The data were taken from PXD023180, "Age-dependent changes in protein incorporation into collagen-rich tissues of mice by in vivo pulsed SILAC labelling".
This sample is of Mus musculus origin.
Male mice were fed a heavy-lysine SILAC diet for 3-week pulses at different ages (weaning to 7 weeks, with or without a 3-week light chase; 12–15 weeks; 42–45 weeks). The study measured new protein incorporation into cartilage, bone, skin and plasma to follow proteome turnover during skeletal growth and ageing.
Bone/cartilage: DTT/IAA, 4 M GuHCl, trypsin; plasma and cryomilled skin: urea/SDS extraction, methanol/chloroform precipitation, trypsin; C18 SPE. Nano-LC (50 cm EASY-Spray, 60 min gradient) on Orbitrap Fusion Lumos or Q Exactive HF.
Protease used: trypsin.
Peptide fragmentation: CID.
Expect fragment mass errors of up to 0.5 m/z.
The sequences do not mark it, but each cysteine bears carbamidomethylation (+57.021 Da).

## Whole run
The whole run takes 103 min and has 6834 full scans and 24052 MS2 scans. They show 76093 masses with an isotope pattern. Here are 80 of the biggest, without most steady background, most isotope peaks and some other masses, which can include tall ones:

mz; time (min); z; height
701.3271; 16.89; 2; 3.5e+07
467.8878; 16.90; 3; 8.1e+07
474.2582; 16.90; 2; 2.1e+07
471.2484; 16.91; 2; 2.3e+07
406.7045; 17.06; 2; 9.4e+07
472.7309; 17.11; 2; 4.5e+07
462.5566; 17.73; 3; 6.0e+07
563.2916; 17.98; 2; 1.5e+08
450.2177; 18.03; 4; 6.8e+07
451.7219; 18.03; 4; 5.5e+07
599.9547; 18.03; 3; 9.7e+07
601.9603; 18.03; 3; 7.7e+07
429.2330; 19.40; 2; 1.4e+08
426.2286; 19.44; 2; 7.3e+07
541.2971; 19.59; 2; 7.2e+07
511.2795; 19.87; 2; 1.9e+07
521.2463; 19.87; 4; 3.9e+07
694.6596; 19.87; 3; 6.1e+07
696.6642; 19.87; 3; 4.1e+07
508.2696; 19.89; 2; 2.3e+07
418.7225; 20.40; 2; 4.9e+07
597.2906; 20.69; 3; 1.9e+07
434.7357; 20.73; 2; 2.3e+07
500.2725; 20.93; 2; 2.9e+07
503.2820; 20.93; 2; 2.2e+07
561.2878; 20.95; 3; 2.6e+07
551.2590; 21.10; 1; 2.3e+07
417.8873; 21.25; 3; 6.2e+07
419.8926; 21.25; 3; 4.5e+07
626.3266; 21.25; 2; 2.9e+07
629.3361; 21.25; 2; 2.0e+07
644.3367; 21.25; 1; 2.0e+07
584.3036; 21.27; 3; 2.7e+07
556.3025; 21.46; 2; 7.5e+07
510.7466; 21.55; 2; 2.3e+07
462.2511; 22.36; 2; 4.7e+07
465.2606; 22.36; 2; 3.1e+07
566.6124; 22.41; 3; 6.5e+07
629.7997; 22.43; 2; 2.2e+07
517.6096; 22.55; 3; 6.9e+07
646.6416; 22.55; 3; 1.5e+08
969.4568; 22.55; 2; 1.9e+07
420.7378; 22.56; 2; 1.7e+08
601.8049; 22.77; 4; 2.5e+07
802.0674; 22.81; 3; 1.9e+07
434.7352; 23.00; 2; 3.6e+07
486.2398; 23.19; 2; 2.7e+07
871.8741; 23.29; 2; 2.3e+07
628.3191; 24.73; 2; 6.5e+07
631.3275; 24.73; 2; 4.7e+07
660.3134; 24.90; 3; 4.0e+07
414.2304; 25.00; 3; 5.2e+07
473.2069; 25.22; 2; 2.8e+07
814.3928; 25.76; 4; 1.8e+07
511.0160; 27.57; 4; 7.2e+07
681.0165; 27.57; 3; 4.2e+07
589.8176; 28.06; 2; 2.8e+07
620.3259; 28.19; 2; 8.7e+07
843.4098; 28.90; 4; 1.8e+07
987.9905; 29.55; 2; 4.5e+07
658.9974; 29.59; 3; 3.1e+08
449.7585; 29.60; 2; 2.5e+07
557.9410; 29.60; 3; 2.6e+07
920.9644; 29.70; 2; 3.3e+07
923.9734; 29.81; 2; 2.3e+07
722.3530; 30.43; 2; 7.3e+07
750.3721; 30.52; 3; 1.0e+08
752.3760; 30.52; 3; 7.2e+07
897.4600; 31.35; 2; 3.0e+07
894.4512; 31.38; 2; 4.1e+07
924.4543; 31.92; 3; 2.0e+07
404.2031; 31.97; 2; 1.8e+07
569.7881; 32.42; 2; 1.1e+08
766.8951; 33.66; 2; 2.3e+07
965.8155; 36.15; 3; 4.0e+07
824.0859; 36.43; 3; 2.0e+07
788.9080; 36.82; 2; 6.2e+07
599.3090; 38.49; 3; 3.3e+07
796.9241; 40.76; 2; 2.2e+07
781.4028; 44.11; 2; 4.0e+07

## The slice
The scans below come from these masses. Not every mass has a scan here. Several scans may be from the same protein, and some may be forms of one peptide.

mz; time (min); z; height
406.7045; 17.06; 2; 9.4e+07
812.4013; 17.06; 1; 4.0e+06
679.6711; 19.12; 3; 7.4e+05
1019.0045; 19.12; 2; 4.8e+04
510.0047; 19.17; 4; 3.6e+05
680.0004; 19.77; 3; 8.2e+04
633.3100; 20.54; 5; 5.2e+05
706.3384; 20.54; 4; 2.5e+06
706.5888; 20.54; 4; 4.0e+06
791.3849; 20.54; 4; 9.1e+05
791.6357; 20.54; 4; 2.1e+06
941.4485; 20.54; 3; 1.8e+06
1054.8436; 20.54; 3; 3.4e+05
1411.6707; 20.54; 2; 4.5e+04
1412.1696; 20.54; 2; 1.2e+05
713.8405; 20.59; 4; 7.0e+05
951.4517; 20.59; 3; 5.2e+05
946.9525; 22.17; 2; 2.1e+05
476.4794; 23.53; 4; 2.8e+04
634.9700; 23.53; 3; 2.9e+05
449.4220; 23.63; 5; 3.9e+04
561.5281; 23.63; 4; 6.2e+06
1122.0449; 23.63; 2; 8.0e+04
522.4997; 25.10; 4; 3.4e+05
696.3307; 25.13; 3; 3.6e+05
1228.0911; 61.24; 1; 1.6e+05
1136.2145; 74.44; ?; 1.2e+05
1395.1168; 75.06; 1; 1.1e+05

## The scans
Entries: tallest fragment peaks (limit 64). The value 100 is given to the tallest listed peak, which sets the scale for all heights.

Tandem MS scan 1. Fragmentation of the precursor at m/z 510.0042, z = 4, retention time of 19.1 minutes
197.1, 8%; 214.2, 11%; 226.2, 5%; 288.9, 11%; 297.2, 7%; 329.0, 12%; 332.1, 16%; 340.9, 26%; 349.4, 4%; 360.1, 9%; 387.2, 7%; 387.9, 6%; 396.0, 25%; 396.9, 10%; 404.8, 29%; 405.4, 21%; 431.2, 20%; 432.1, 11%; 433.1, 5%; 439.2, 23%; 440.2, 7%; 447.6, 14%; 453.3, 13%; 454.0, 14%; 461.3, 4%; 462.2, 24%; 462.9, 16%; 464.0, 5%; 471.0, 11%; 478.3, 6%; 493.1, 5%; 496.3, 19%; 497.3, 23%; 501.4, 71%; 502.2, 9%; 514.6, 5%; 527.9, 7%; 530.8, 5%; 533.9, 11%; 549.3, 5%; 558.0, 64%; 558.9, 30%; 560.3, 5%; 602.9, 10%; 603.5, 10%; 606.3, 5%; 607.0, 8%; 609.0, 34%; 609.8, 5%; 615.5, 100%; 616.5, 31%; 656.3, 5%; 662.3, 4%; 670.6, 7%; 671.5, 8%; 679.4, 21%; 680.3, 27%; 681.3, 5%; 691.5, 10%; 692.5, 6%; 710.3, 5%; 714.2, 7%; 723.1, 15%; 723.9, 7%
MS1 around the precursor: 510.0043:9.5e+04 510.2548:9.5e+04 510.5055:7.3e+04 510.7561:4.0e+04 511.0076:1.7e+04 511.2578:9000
Peptide: GRPQGPSQDSSRQPQAGQR [0.99]
Assignments: 360.1 y3; 431.2 y4; 656.3 y6; 471.0 y8^2; 558.0 y10^2; 615.5 y11^2; 679.4 y12^2; 723.1 y13^2; 609.0 y17^3; 214.2 b2; 439.2 b4; 496.3 b5; 680.3 b7; 340.9 b7^2; 462.2 b9^2; 691.5 b13^2; 197.1 b2-17; 478.3 b5-18; 404.8 b8^2 or y11-18^3; 453.3 b9-18^2 or y12^3; 440.2 b4 isotope; 681.3 b7 isotope

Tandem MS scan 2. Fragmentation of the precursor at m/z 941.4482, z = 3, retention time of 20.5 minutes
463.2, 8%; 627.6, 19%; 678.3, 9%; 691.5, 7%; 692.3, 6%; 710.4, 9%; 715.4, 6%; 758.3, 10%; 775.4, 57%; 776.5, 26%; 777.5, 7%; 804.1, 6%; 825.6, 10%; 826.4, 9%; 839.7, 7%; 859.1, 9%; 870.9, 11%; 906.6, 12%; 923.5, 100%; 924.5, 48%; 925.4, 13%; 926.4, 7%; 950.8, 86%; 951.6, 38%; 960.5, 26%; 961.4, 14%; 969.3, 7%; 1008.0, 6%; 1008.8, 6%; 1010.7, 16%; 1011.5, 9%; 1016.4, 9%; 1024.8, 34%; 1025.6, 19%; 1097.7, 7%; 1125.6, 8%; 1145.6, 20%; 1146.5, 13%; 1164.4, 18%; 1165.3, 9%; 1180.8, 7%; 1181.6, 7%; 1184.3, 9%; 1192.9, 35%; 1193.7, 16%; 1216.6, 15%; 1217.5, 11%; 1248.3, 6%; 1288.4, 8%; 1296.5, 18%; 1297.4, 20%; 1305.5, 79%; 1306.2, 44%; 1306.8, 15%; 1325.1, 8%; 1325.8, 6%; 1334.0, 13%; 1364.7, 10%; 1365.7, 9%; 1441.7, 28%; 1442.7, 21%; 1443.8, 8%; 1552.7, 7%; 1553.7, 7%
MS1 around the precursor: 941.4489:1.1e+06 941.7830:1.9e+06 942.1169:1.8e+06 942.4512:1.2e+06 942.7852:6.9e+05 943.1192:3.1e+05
Peptide: GRPQGPSQDSSRQPQAGQGQPSQSGSGR [0.99]
Assignments: 463.2 y5; 678.3 y7; 775.4 y8; 960.5 y10; 1145.6 y12; 1216.6 y13; 1441.7 y15; 950.8 y19^2; 1008.0 y20^2; 1164.4 y23^2; 1192.9 y24^2; 1305.5 y26^2; 923.5 b9; 1097.7 b11; 627.6 b12^2; 691.5 b13^2; 804.1 b15^2; 839.7 b16^2; 1024.8 b20^2; 1180.8 b23^2; 758.3 y8-17; 1552.7 y16-17; 1364.7 b13-17; 776.5 y8 isotope; 924.5 b9 isotope; 961.4 y10 isotope; 1146.5 y12 isotope; 1217.5 y13 isotope; 1365.7 b13-17 isotope; 1442.7 y15 isotope; 1553.7 y16-17 isotope

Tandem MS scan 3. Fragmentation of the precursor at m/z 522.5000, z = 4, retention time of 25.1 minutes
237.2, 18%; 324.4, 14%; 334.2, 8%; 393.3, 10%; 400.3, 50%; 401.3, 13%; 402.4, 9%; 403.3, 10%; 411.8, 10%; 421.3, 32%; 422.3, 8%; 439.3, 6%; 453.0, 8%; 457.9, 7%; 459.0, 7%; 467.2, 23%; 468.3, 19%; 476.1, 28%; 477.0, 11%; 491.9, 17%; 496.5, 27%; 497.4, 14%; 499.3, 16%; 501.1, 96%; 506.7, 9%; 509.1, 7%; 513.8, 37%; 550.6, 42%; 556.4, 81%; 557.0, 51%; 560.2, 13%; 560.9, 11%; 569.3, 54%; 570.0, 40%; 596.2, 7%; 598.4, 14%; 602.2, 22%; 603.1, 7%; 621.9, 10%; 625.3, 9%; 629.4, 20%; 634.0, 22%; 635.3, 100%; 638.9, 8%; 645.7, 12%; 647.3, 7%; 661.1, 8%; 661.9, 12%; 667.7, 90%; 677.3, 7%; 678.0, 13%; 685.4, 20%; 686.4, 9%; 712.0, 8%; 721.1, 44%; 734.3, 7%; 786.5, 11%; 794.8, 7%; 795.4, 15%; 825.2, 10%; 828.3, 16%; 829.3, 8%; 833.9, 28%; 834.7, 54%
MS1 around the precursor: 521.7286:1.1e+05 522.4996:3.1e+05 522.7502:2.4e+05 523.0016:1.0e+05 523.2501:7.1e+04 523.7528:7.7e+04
Peptide: SPVHPESSEGEEHSVVPQR [0.99]
Assignments: 400.3 y3; 499.3 y4; 598.4 y5; 685.4 y6; 634.0 y11^2; 677.3 y12^2; 721.1 y13^2; 833.9 y15^2; 556.4 y15^3; 602.2 y16^3; 635.3 y17^3; 667.7 y18^3; 421.3 b4; 647.3 b6; 324.4 b6^2; 734.3 b7; 794.8 b15^2; 712.0 y13-18^2; 476.1 b9^2 or y8^2; 401.3 y3 isotope; 422.3 b4 isotope; 686.4 y6 isotope

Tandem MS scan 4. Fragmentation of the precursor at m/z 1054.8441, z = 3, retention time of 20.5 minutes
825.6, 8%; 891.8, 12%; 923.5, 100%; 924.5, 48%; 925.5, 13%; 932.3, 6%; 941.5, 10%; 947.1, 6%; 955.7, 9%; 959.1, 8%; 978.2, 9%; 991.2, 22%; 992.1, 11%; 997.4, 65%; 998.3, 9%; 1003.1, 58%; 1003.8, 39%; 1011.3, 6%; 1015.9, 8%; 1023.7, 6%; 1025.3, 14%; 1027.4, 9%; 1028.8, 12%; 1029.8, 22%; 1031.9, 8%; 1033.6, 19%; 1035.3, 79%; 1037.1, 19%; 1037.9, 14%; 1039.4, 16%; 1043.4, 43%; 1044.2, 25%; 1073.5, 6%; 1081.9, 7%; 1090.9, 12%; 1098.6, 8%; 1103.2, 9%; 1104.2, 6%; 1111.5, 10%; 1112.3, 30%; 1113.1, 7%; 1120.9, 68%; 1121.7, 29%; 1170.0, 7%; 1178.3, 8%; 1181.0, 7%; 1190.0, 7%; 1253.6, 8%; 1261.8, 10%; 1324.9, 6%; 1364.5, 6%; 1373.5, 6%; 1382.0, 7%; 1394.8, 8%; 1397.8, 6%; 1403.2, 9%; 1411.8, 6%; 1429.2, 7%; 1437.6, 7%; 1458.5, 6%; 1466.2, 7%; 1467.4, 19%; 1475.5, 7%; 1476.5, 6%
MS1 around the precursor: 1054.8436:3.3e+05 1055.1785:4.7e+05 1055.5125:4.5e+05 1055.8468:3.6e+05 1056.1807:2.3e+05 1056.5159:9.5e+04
Compared with scan 2, the neutral mass is about 340.19 Da heavier. The peaks in common include scan 2's b9. Moved by the same mass, divided by the ion's charge: that scan's y19^2 to 1120.9 (y22^2 here), y20^2 to 1178.3 (y23^2 here).
Peptide: GRPQGPSQDSSRQPQAGQGQPSQSGSGRSPR [0.90]
Assignments: 891.8 y18^2; 955.7 y19^2; 1033.6 y20^2; 1120.9 y22^2; 1178.3 y23^2; 923.5 b9; 1253.6 b12; 1403.2 b28^2; 1098.6 y11-17; 924.5 b9 isotope

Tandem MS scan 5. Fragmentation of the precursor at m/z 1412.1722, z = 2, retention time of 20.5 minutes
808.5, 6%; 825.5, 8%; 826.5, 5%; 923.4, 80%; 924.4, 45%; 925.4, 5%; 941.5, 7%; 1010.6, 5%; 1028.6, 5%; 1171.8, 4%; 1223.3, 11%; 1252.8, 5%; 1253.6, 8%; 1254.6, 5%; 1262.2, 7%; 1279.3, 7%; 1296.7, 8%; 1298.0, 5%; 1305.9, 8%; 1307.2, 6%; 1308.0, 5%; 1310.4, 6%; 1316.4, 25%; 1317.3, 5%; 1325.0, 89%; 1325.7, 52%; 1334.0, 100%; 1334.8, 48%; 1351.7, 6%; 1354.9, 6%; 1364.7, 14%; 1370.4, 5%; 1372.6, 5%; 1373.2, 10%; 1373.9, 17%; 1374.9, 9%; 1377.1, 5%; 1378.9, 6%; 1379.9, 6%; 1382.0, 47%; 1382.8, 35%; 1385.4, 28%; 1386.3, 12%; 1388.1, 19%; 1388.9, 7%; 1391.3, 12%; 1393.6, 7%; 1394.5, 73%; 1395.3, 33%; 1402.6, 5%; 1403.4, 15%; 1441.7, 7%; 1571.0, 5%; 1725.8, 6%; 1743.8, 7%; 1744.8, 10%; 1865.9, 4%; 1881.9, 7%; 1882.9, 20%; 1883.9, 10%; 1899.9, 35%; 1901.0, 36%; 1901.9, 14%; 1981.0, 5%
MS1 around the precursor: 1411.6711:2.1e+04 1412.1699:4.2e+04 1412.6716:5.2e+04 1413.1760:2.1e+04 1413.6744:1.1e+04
Peptide: GRPQGPSQDSSRQPQAGQGQPSQSGSGR via the M+1 peak [0.60] or other [0.40]
Assignments: 1441.7 y15; 1725.8 y17; 1899.9 y19; 808.5 b8; 923.4 b9; 1010.6 b10; 1253.6 b12; 1325.0 b27^2; 1881.9 y19-18; 1882.9 y19-17; 1364.7 b13-17; 1402.6 parent-18^2; 924.4 b9 isotope; 1254.6 b12 isotope; 1883.9 y19-17 isotope; 1901.0 y19 isotope

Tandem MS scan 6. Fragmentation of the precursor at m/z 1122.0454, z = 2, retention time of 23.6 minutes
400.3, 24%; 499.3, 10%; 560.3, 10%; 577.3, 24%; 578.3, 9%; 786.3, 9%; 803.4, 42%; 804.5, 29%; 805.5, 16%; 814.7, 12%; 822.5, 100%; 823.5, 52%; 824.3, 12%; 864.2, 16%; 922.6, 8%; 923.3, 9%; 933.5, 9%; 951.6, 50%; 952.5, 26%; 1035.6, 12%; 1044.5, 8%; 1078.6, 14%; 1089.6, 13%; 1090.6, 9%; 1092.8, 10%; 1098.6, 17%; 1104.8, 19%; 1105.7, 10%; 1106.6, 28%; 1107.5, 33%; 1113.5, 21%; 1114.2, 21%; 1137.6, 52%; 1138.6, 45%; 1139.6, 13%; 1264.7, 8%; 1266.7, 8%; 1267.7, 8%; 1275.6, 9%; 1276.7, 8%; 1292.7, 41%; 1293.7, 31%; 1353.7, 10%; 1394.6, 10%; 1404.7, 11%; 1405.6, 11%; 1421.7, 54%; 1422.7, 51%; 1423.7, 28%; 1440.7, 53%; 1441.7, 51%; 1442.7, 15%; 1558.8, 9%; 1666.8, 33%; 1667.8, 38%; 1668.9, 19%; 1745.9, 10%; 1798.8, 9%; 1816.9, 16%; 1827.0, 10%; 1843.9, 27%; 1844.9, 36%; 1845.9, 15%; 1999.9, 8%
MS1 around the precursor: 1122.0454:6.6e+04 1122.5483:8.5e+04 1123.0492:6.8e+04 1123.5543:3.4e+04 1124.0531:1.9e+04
Compared with scan 3, the neutral mass is about 156.11 Da heavier. Recurring here: that scan's y3 and y4. Shifted by that mass: that scan's b4 to 577.3 (b5 here), b6 to 803.4 (b7 here).
Peptide: RSPVHPESSEGEEHSVVPQR [0.99]
Assignments: 400.3 y3; 499.3 y4; 822.5 y7; 951.6 y8; 1137.6 y10; 1266.7 y11; 1353.7 y12; 1440.7 y13; 1666.8 y15; 1999.9 y18; 577.3 b5; 803.4 b7; 1106.6 b10; 1292.7 b12; 1421.7 b13; 1558.8 b14; 1843.9 b17; 922.6 b17^2; 933.5 y8-18; 560.3 b5-17; 786.3 b7-17; 1089.6 b10-17; 1275.6 b12-17; 1404.7 b13-17; 1078.6 a10; 1264.7 a12; 578.3 b5 isotope; 823.5 y7 isotope; 952.5 y8 isotope; 1090.6 b10-17 isotope; 1138.6 y10 isotope; 1267.7 y11 isotope; 1276.7 b12-17 isotope; 1293.7 b12 isotope; 1405.6 b13-17 isotope; 1422.7 b13 isotope; 1441.7 y13 isotope; 1667.8 y15 isotope; 1844.9 b17 isotope

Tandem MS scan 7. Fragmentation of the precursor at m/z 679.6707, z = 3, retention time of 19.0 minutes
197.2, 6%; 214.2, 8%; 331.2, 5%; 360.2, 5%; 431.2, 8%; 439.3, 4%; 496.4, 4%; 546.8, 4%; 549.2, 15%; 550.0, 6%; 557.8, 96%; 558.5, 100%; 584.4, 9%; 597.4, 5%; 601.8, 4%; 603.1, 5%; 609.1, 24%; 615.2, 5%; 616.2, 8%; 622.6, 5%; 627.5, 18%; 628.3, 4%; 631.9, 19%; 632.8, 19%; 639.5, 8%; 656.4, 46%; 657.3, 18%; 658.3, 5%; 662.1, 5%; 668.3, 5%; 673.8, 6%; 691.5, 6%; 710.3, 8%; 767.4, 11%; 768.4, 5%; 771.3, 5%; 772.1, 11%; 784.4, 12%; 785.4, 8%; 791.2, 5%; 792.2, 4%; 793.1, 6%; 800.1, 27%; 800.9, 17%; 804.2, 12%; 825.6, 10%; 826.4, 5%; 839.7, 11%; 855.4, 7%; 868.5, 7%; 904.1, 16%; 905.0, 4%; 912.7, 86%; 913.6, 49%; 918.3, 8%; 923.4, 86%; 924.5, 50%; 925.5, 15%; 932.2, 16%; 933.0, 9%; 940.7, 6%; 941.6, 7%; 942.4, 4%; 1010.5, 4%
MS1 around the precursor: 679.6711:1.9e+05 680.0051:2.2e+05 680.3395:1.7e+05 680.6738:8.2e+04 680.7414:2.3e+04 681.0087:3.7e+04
Same neutral mass as scan 1, at another charge and at about the same time. Recurring here: that scan's b2, b4, b5, b13^2, y3, y4, y6 and y10^2.
Peptide: GRPQGPSQDSSRQPQAGQR [0.99]
Assignments: 360.2 y3; 431.2 y4; 656.4 y6; 784.4 y7; 940.7 y8; 557.8 y10^2; 771.3 y14^2; 800.1 y15^2; 912.7 y17^2; 214.2 b2; 439.3 b4; 496.4 b5; 923.4 b9; 1010.5 b10; 627.5 b12^2; 691.5 b13^2; 804.2 b15^2; 839.7 b16^2; 932.2 b18^2; 767.4 y7-17; 197.2 b2-17; 657.3 y6 isotope; 768.4 y7-17 isotope; 924.5 b9 isotope

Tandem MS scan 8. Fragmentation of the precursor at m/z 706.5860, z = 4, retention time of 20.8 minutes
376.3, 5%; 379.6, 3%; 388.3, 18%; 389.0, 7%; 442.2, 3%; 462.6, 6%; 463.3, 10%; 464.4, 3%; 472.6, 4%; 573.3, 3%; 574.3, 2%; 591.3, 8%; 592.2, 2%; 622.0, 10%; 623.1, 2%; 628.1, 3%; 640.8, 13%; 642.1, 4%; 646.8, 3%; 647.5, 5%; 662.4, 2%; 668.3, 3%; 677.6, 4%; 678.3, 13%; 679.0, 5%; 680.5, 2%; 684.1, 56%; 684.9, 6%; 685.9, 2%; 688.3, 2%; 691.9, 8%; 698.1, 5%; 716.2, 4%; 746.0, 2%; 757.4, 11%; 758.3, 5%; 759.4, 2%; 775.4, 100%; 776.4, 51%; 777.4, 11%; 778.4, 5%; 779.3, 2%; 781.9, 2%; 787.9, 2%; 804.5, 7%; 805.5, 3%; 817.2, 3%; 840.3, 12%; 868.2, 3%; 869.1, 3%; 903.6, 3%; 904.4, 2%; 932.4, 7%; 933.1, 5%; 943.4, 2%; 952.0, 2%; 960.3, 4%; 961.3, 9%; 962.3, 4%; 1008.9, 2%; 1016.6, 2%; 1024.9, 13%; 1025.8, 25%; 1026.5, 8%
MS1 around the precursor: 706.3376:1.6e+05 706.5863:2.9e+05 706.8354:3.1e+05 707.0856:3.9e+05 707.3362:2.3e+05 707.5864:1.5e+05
Peptide: GRPQGPSQ(deam)DSSRQPQAGQGQPSQSGSGR [0.45] or GRPQGPSQDSSRQ(deam)PQAGQGQPSQSGSGR [0.20] or GRPQ(deam)GPSQDSSRQPQAGQGQPSQSGSGR [0.15] or GRPQGPSQDSSRQPQ(deam)AGQGQPSQSGSGR [0.05]
Too few site-determining ions to place the modification firmly.
Assignments, taking the likeliest candidate: 463.3 y5; 591.3 y6; 678.3 y7; 775.4 y8; 388.3 y8^2; 804.5 b15^2; 840.3 b16^2; 622.0 b18^3; 961.3 b19^2; 1024.9 b20^2; 684.1 b20^3; 757.4 y8-18; 464.4 y5 isotope; 592.2 y6 isotope; 776.4 y8 isotope

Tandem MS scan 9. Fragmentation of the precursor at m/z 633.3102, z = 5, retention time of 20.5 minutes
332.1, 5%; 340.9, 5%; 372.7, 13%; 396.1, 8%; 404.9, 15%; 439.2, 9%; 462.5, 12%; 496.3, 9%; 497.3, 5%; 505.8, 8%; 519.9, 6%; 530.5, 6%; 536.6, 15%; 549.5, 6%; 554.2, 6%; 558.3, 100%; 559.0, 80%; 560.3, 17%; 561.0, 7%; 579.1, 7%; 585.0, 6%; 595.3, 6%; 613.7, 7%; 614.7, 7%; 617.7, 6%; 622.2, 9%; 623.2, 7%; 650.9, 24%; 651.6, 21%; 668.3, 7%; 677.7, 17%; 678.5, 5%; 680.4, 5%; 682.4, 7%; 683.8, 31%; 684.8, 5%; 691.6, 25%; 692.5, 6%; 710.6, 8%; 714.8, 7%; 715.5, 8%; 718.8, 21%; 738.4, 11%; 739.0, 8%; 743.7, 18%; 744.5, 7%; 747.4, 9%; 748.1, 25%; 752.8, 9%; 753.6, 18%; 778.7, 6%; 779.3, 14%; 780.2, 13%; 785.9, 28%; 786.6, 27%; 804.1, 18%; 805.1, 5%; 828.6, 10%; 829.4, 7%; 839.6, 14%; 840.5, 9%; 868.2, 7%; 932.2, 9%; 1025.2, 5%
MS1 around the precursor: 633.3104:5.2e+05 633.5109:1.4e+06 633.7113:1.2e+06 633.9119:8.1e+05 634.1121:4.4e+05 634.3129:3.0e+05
Against scan 2, the neutral mass is about 340.19 Da heavier. Recurring here: that scan's b13^2, b15^2 and b16^2.
Peptide: GRPQGPSQDSSRQPQAGQGQPSQSGSGRSPR [0.99]
Assignments: 558.3 y11^2; 650.9 y13^2; 743.7 y15^2; 779.3 y16^2; 785.9 y23^3; 828.6 y24^3; 439.2 b4; 496.3 b5; 680.4 b7; 404.9 b8^2; 462.5 b9^2; 505.8 b10^2; 691.6 b13^2; 804.1 b15^2; 536.6 b15^3; 839.6 b16^2; 868.2 b17^2; 932.2 b18^2

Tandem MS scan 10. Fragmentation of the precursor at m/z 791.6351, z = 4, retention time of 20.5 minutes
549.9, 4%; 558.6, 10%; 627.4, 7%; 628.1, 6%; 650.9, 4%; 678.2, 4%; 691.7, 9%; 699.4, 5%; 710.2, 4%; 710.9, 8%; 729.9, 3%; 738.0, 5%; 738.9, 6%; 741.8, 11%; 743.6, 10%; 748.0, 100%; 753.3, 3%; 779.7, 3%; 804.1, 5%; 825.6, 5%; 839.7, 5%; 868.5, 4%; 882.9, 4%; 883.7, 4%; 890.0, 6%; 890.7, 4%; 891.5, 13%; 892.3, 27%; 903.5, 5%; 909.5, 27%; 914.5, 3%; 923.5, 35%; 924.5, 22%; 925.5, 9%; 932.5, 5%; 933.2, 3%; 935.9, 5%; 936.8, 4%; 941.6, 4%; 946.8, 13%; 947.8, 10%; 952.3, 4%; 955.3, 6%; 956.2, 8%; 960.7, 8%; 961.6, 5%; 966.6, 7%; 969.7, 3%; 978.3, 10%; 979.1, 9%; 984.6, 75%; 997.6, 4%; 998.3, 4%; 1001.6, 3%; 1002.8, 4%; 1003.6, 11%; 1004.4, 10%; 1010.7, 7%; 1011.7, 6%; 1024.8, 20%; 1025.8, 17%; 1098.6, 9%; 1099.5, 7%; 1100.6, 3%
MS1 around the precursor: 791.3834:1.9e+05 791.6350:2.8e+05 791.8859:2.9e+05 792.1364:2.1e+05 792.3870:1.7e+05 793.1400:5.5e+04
Peptide: GRPQGPSQDSSRQPQAGQGQPSQSGSGRSPR via the M+1 peak [0.85] or other [0.15]
Assignments: 743.6 y15^2; 891.5 y18^2; 923.5 b9; 691.7 b13^2; 960.7 b19^2; 1098.6 y11-17; 1024.8 b20^2 or y20-18^2; 924.5 b9 isotope; 1099.5 y11-17 isotope

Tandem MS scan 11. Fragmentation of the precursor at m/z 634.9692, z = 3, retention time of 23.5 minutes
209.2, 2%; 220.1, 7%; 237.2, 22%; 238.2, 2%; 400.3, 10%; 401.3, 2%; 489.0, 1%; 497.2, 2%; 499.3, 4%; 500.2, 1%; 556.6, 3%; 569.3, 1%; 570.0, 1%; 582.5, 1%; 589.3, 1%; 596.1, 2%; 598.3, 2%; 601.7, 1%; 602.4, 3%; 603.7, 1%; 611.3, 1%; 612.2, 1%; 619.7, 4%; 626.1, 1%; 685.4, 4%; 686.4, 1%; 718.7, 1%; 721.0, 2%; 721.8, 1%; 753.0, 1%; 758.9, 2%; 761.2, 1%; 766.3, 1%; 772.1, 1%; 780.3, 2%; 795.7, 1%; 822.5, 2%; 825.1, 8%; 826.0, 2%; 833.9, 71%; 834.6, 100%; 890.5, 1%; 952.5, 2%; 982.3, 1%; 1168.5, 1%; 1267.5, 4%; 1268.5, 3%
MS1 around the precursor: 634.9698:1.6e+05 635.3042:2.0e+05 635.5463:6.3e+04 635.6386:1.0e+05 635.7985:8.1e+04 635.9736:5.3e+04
Against scan 3, the neutral mass is about 184.09 Da lighter. The peaks in common include scan 3's y3, y4, y6, y13^2, y15^2 and y15^3. Shifted by that mass: scan 3's b4 to 237.2 (b2 here).
Peptide: VHPESSEGEEHSVVPQR [0.99]
Assignments: 400.3 y3; 499.3 y4; 685.4 y6; 721.0 y13^2; 833.9 y15^2; 556.6 y15^3; 237.2 b2; 825.1 y15-18^2; 220.1 b2-17; 401.3 y3 isotope; 500.2 y4 isotope; 686.4 y6 isotope

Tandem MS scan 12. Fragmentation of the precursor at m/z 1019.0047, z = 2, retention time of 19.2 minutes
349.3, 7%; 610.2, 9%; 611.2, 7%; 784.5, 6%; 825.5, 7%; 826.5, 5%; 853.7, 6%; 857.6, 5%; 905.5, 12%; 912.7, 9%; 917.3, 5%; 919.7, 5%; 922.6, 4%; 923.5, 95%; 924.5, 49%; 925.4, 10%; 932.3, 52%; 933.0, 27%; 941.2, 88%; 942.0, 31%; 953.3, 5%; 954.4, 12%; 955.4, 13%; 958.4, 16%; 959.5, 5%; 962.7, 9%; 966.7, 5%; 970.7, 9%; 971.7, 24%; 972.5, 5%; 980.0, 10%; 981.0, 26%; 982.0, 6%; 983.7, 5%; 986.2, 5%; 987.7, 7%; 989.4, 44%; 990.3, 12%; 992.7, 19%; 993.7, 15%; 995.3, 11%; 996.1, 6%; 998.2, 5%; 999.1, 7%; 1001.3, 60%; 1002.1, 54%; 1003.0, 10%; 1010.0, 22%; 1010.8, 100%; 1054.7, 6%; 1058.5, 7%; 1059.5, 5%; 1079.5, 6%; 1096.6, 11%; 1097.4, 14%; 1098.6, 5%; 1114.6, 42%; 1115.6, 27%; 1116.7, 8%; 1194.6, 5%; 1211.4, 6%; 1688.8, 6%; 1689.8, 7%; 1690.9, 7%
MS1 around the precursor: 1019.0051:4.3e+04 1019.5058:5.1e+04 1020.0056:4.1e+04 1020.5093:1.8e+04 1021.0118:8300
The same neutral mass as scan 7, in a different charge state and at about the same time. Shared peaks include scan 7's b9, b18^2, y7 and y17^2.
Peptide: GRPQGPSQDSSRQPQAGQR [0.90]
Assignments: 784.5 y7; 1114.6 y10; 912.7 y17^2; 923.5 b9; 1097.4 b11; 932.3 b18^2; 922.6 y8-18; 1096.6 y10-18; 905.5 b9-18; 992.7 b10-18; 1079.5 b11-18; 1010.0 parent-18^2; 924.5 b9 isotope; 993.7 b10-18 isotope; 1098.6 b11 isotope; 1115.6 y10 isotope

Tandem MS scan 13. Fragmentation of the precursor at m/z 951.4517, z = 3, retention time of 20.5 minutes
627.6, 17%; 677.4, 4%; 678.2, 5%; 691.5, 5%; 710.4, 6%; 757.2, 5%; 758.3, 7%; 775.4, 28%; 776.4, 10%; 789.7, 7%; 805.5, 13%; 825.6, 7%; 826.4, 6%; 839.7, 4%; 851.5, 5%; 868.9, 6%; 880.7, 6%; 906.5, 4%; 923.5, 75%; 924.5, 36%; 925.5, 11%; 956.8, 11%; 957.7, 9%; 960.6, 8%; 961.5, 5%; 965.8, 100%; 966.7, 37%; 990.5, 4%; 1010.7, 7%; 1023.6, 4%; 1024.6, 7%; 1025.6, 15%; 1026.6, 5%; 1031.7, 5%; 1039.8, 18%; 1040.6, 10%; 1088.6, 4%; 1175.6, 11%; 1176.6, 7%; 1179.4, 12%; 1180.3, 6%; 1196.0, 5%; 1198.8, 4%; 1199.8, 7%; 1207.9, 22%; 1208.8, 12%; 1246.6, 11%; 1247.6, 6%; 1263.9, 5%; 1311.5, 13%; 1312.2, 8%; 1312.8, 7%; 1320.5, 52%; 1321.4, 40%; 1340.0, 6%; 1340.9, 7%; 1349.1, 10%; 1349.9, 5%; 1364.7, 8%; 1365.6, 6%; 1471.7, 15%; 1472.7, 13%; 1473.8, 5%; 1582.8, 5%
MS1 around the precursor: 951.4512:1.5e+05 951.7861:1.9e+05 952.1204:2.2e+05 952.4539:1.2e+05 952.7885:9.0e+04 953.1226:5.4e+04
Peptide: GRPQGPSQDSSRQPQASQGQPSQSGSGR [0.95]
Assignments: 678.2 y7; 775.4 y8; 960.6 y10; 1088.6 y11; 1175.6 y12; 1246.6 y13; 1471.7 y15; 965.8 y19^2; 1179.4 y23^2; 1207.9 y24^2; 805.5 y24^3; 1320.5 y26^2; 923.5 b9; 627.6 b12^2; 691.5 b13^2; 1039.8 b20^2; 758.3 y8-17; 1582.8 y16-17; 906.5 b9-17; 1364.7 b13-17; 776.4 y8 isotope; 924.5 b9 isotope; 961.5 y10 isotope; 1176.6 y12 isotope; 1247.6 y13 isotope; 1365.6 b13-17 isotope; 1472.7 y15 isotope

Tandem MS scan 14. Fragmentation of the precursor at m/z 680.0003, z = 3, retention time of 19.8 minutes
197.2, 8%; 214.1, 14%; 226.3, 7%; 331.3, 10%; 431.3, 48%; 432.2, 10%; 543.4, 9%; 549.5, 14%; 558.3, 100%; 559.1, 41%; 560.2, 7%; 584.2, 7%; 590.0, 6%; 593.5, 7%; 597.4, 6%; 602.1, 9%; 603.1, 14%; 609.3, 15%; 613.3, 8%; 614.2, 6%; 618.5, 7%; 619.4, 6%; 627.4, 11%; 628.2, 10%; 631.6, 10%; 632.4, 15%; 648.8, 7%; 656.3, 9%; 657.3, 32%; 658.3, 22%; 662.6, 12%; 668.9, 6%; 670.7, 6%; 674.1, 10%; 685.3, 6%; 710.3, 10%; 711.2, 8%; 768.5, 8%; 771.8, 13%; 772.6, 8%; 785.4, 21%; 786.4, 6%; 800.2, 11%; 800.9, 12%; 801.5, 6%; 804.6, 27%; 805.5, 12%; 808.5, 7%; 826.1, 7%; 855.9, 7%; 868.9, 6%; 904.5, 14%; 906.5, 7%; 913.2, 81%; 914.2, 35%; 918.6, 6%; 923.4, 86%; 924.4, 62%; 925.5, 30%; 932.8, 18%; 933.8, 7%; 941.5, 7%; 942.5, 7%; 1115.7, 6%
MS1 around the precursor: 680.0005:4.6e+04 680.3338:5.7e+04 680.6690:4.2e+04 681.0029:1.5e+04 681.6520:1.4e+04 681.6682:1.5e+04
Compared with scan 7, the neutral mass is about 0.99 Da heavier. Shared peaks include scan 7's b2, b9, b12^2, b15^2, y4, y10^2, y14^2 and y15^2.
Peptide: GRPQGPSQDSSRQPQ(deam)AGQR [0.85] or GRPQGPSQDSSRQPQAGQ(deam)R [0.10]
Too few site-determining ions to place the modification firmly.
Assignments, taking the likeliest candidate: 431.3 y4; 657.3 y6; 785.4 y7; 941.5 y8; 1115.7 y10; 558.3 y10^2; 771.8 y14^2; 800.2 y15^2; 913.2 y17^2; 609.3 y17^3; 214.1 b2; 593.5 b6; 808.5 b8; 923.4 b9; 627.4 b12^2; 804.6 b15^2; 932.8 b18^2; 543.4 y5-17; 197.2 b2-17; 618.5 b12-18^2; 549.5 b11^2 or y10-18^2; 674.1 parent-18^3; 432.2 y4 isotope; 786.4 y7 isotope; 924.4 b9 isotope

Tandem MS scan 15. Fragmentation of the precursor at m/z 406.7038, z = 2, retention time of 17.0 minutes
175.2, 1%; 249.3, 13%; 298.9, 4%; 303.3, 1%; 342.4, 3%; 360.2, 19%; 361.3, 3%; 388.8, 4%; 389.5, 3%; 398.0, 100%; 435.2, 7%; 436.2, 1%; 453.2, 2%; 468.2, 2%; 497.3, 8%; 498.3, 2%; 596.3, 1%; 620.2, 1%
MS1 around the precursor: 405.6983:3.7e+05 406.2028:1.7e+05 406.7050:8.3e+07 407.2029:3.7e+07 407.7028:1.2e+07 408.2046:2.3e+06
Peptide: ESVHGQR [0.99]
Assignments: 175.2 y1; 303.3 y2; 360.2 y3; 497.3 y4; 249.3 y4^2; 298.9 y5^2; 453.2 b4; 435.2 b4-18; 398.0 parent-18^2; 361.3 y3 isotope; 498.3 y4 isotope

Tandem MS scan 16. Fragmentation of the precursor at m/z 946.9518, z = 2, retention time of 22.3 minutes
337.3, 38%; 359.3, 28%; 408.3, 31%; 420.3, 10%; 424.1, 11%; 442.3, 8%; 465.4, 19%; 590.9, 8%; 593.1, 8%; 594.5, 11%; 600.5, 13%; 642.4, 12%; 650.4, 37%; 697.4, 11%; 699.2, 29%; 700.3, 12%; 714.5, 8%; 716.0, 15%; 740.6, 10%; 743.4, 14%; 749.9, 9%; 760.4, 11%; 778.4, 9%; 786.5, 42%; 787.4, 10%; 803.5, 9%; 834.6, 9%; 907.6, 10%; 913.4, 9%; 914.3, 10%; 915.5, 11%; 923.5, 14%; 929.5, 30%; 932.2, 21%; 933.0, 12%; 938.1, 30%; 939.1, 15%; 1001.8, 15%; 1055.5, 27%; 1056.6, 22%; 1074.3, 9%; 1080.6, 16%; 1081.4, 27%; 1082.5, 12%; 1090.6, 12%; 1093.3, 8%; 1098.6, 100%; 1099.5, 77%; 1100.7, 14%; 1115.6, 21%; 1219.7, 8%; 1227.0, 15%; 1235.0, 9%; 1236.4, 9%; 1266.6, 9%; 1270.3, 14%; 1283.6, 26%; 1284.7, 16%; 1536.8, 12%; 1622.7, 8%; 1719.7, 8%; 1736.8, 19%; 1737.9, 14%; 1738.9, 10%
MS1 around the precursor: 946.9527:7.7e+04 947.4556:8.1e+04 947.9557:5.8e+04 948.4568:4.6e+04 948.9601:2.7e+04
Peptide: (pyro)-QPQAGQGQPSQSGSGRSPR [0.99]
Assignments: 359.3 y3; 803.5 y8; 1115.6 y11; 743.4 y15^2; 337.3 b3; 408.3 b4; 465.4 b5; 593.1 b6; 650.4 b7; 778.4 b8; 1090.6 b11; 786.5 y8-17; 1098.6 y11-17; 1283.6 y13-17; 760.4 b8-18; 938.1 parent-18^2; 787.4 y8-17 isotope; 1099.5 y11-17 isotope; 1284.7 y13-17 isotope

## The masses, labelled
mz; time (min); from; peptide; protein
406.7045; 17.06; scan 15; ESVHGQR; Flg2
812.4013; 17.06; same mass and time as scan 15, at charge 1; ESVHGQR; Flg2
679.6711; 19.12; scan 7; GRPQGPSQDSSRQPQAGQR; Flg2
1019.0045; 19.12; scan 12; GRPQGPSQDSSRQPQAGQR; Flg2
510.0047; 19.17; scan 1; GRPQGPSQDSSRQPQAGQR; Flg2
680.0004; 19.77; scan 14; GRPQGPSQDSSRQPQ(deam)AGQR (site uncertain); Flg2
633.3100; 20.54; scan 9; GRPQGPSQDSSRQPQAGQGQPSQSGSGRSPR; Flg2
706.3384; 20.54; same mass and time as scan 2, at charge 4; GRPQGPSQDSSRQPQAGQGQPSQSGSGR; Flg2
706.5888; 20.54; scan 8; GRPQGPSQ(deam)DSSRQPQAGQGQPSQSGSGR (site uncertain); Flg2
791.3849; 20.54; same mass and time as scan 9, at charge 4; GRPQGPSQDSSRQPQAGQGQPSQSGSGRSPR; Flg2
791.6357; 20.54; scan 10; GRPQGPSQDSSRQPQAGQGQPSQSGSGRSPR via the M+1 peak; Flg2
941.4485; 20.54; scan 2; GRPQGPSQDSSRQPQAGQGQPSQSGSGR; Flg2
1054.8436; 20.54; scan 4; GRPQGPSQDSSRQPQAGQGQPSQSGSGRSPR; Flg2
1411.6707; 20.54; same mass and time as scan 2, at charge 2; GRPQGPSQDSSRQPQAGQGQPSQSGSGR; Flg2
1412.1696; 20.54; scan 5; GRPQGPSQDSSRQPQAGQGQPSQSGSGR via the M+1 peak (uncertain); Flg2, if the peptide is right
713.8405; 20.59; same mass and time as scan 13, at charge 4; GRPQGPSQDSSRQPQASQGQPSQSGSGR; Flg2
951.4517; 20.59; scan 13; GRPQGPSQDSSRQPQASQGQPSQSGSGR; Flg2
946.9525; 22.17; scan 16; (pyro)-QPQAGQGQPSQSGSGRSPR; Flg2
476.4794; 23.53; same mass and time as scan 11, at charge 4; VHPESSEGEEHSVVPQR; Flg2
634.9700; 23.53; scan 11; VHPESSEGEEHSVVPQR; Flg2
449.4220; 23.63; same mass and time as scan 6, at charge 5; RSPVHPESSEGEEHSVVPQR; Flg2
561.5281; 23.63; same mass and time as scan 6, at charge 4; RSPVHPESSEGEEHSVVPQR; Flg2
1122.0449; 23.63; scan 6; RSPVHPESSEGEEHSVVPQR; Flg2
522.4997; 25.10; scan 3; SPVHPESSEGEEHSVVPQR; Flg2
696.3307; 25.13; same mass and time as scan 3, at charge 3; SPVHPESSEGEEHSVVPQR; Flg2
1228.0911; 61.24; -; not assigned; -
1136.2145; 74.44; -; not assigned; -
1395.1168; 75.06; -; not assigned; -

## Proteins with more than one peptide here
- Scans 1, 2, 3, 4, 6, 7, 8, 9, 10, 11, 12, 13, 14, 15 and 16: 9 peptides of Filaggrin family member 2 (Flg2, A0AAA9WWH7). These scans cover residues 1055-1112, 1140-1158 and 1296-1323 of its 6708 residues. Scan 5 may belong here too.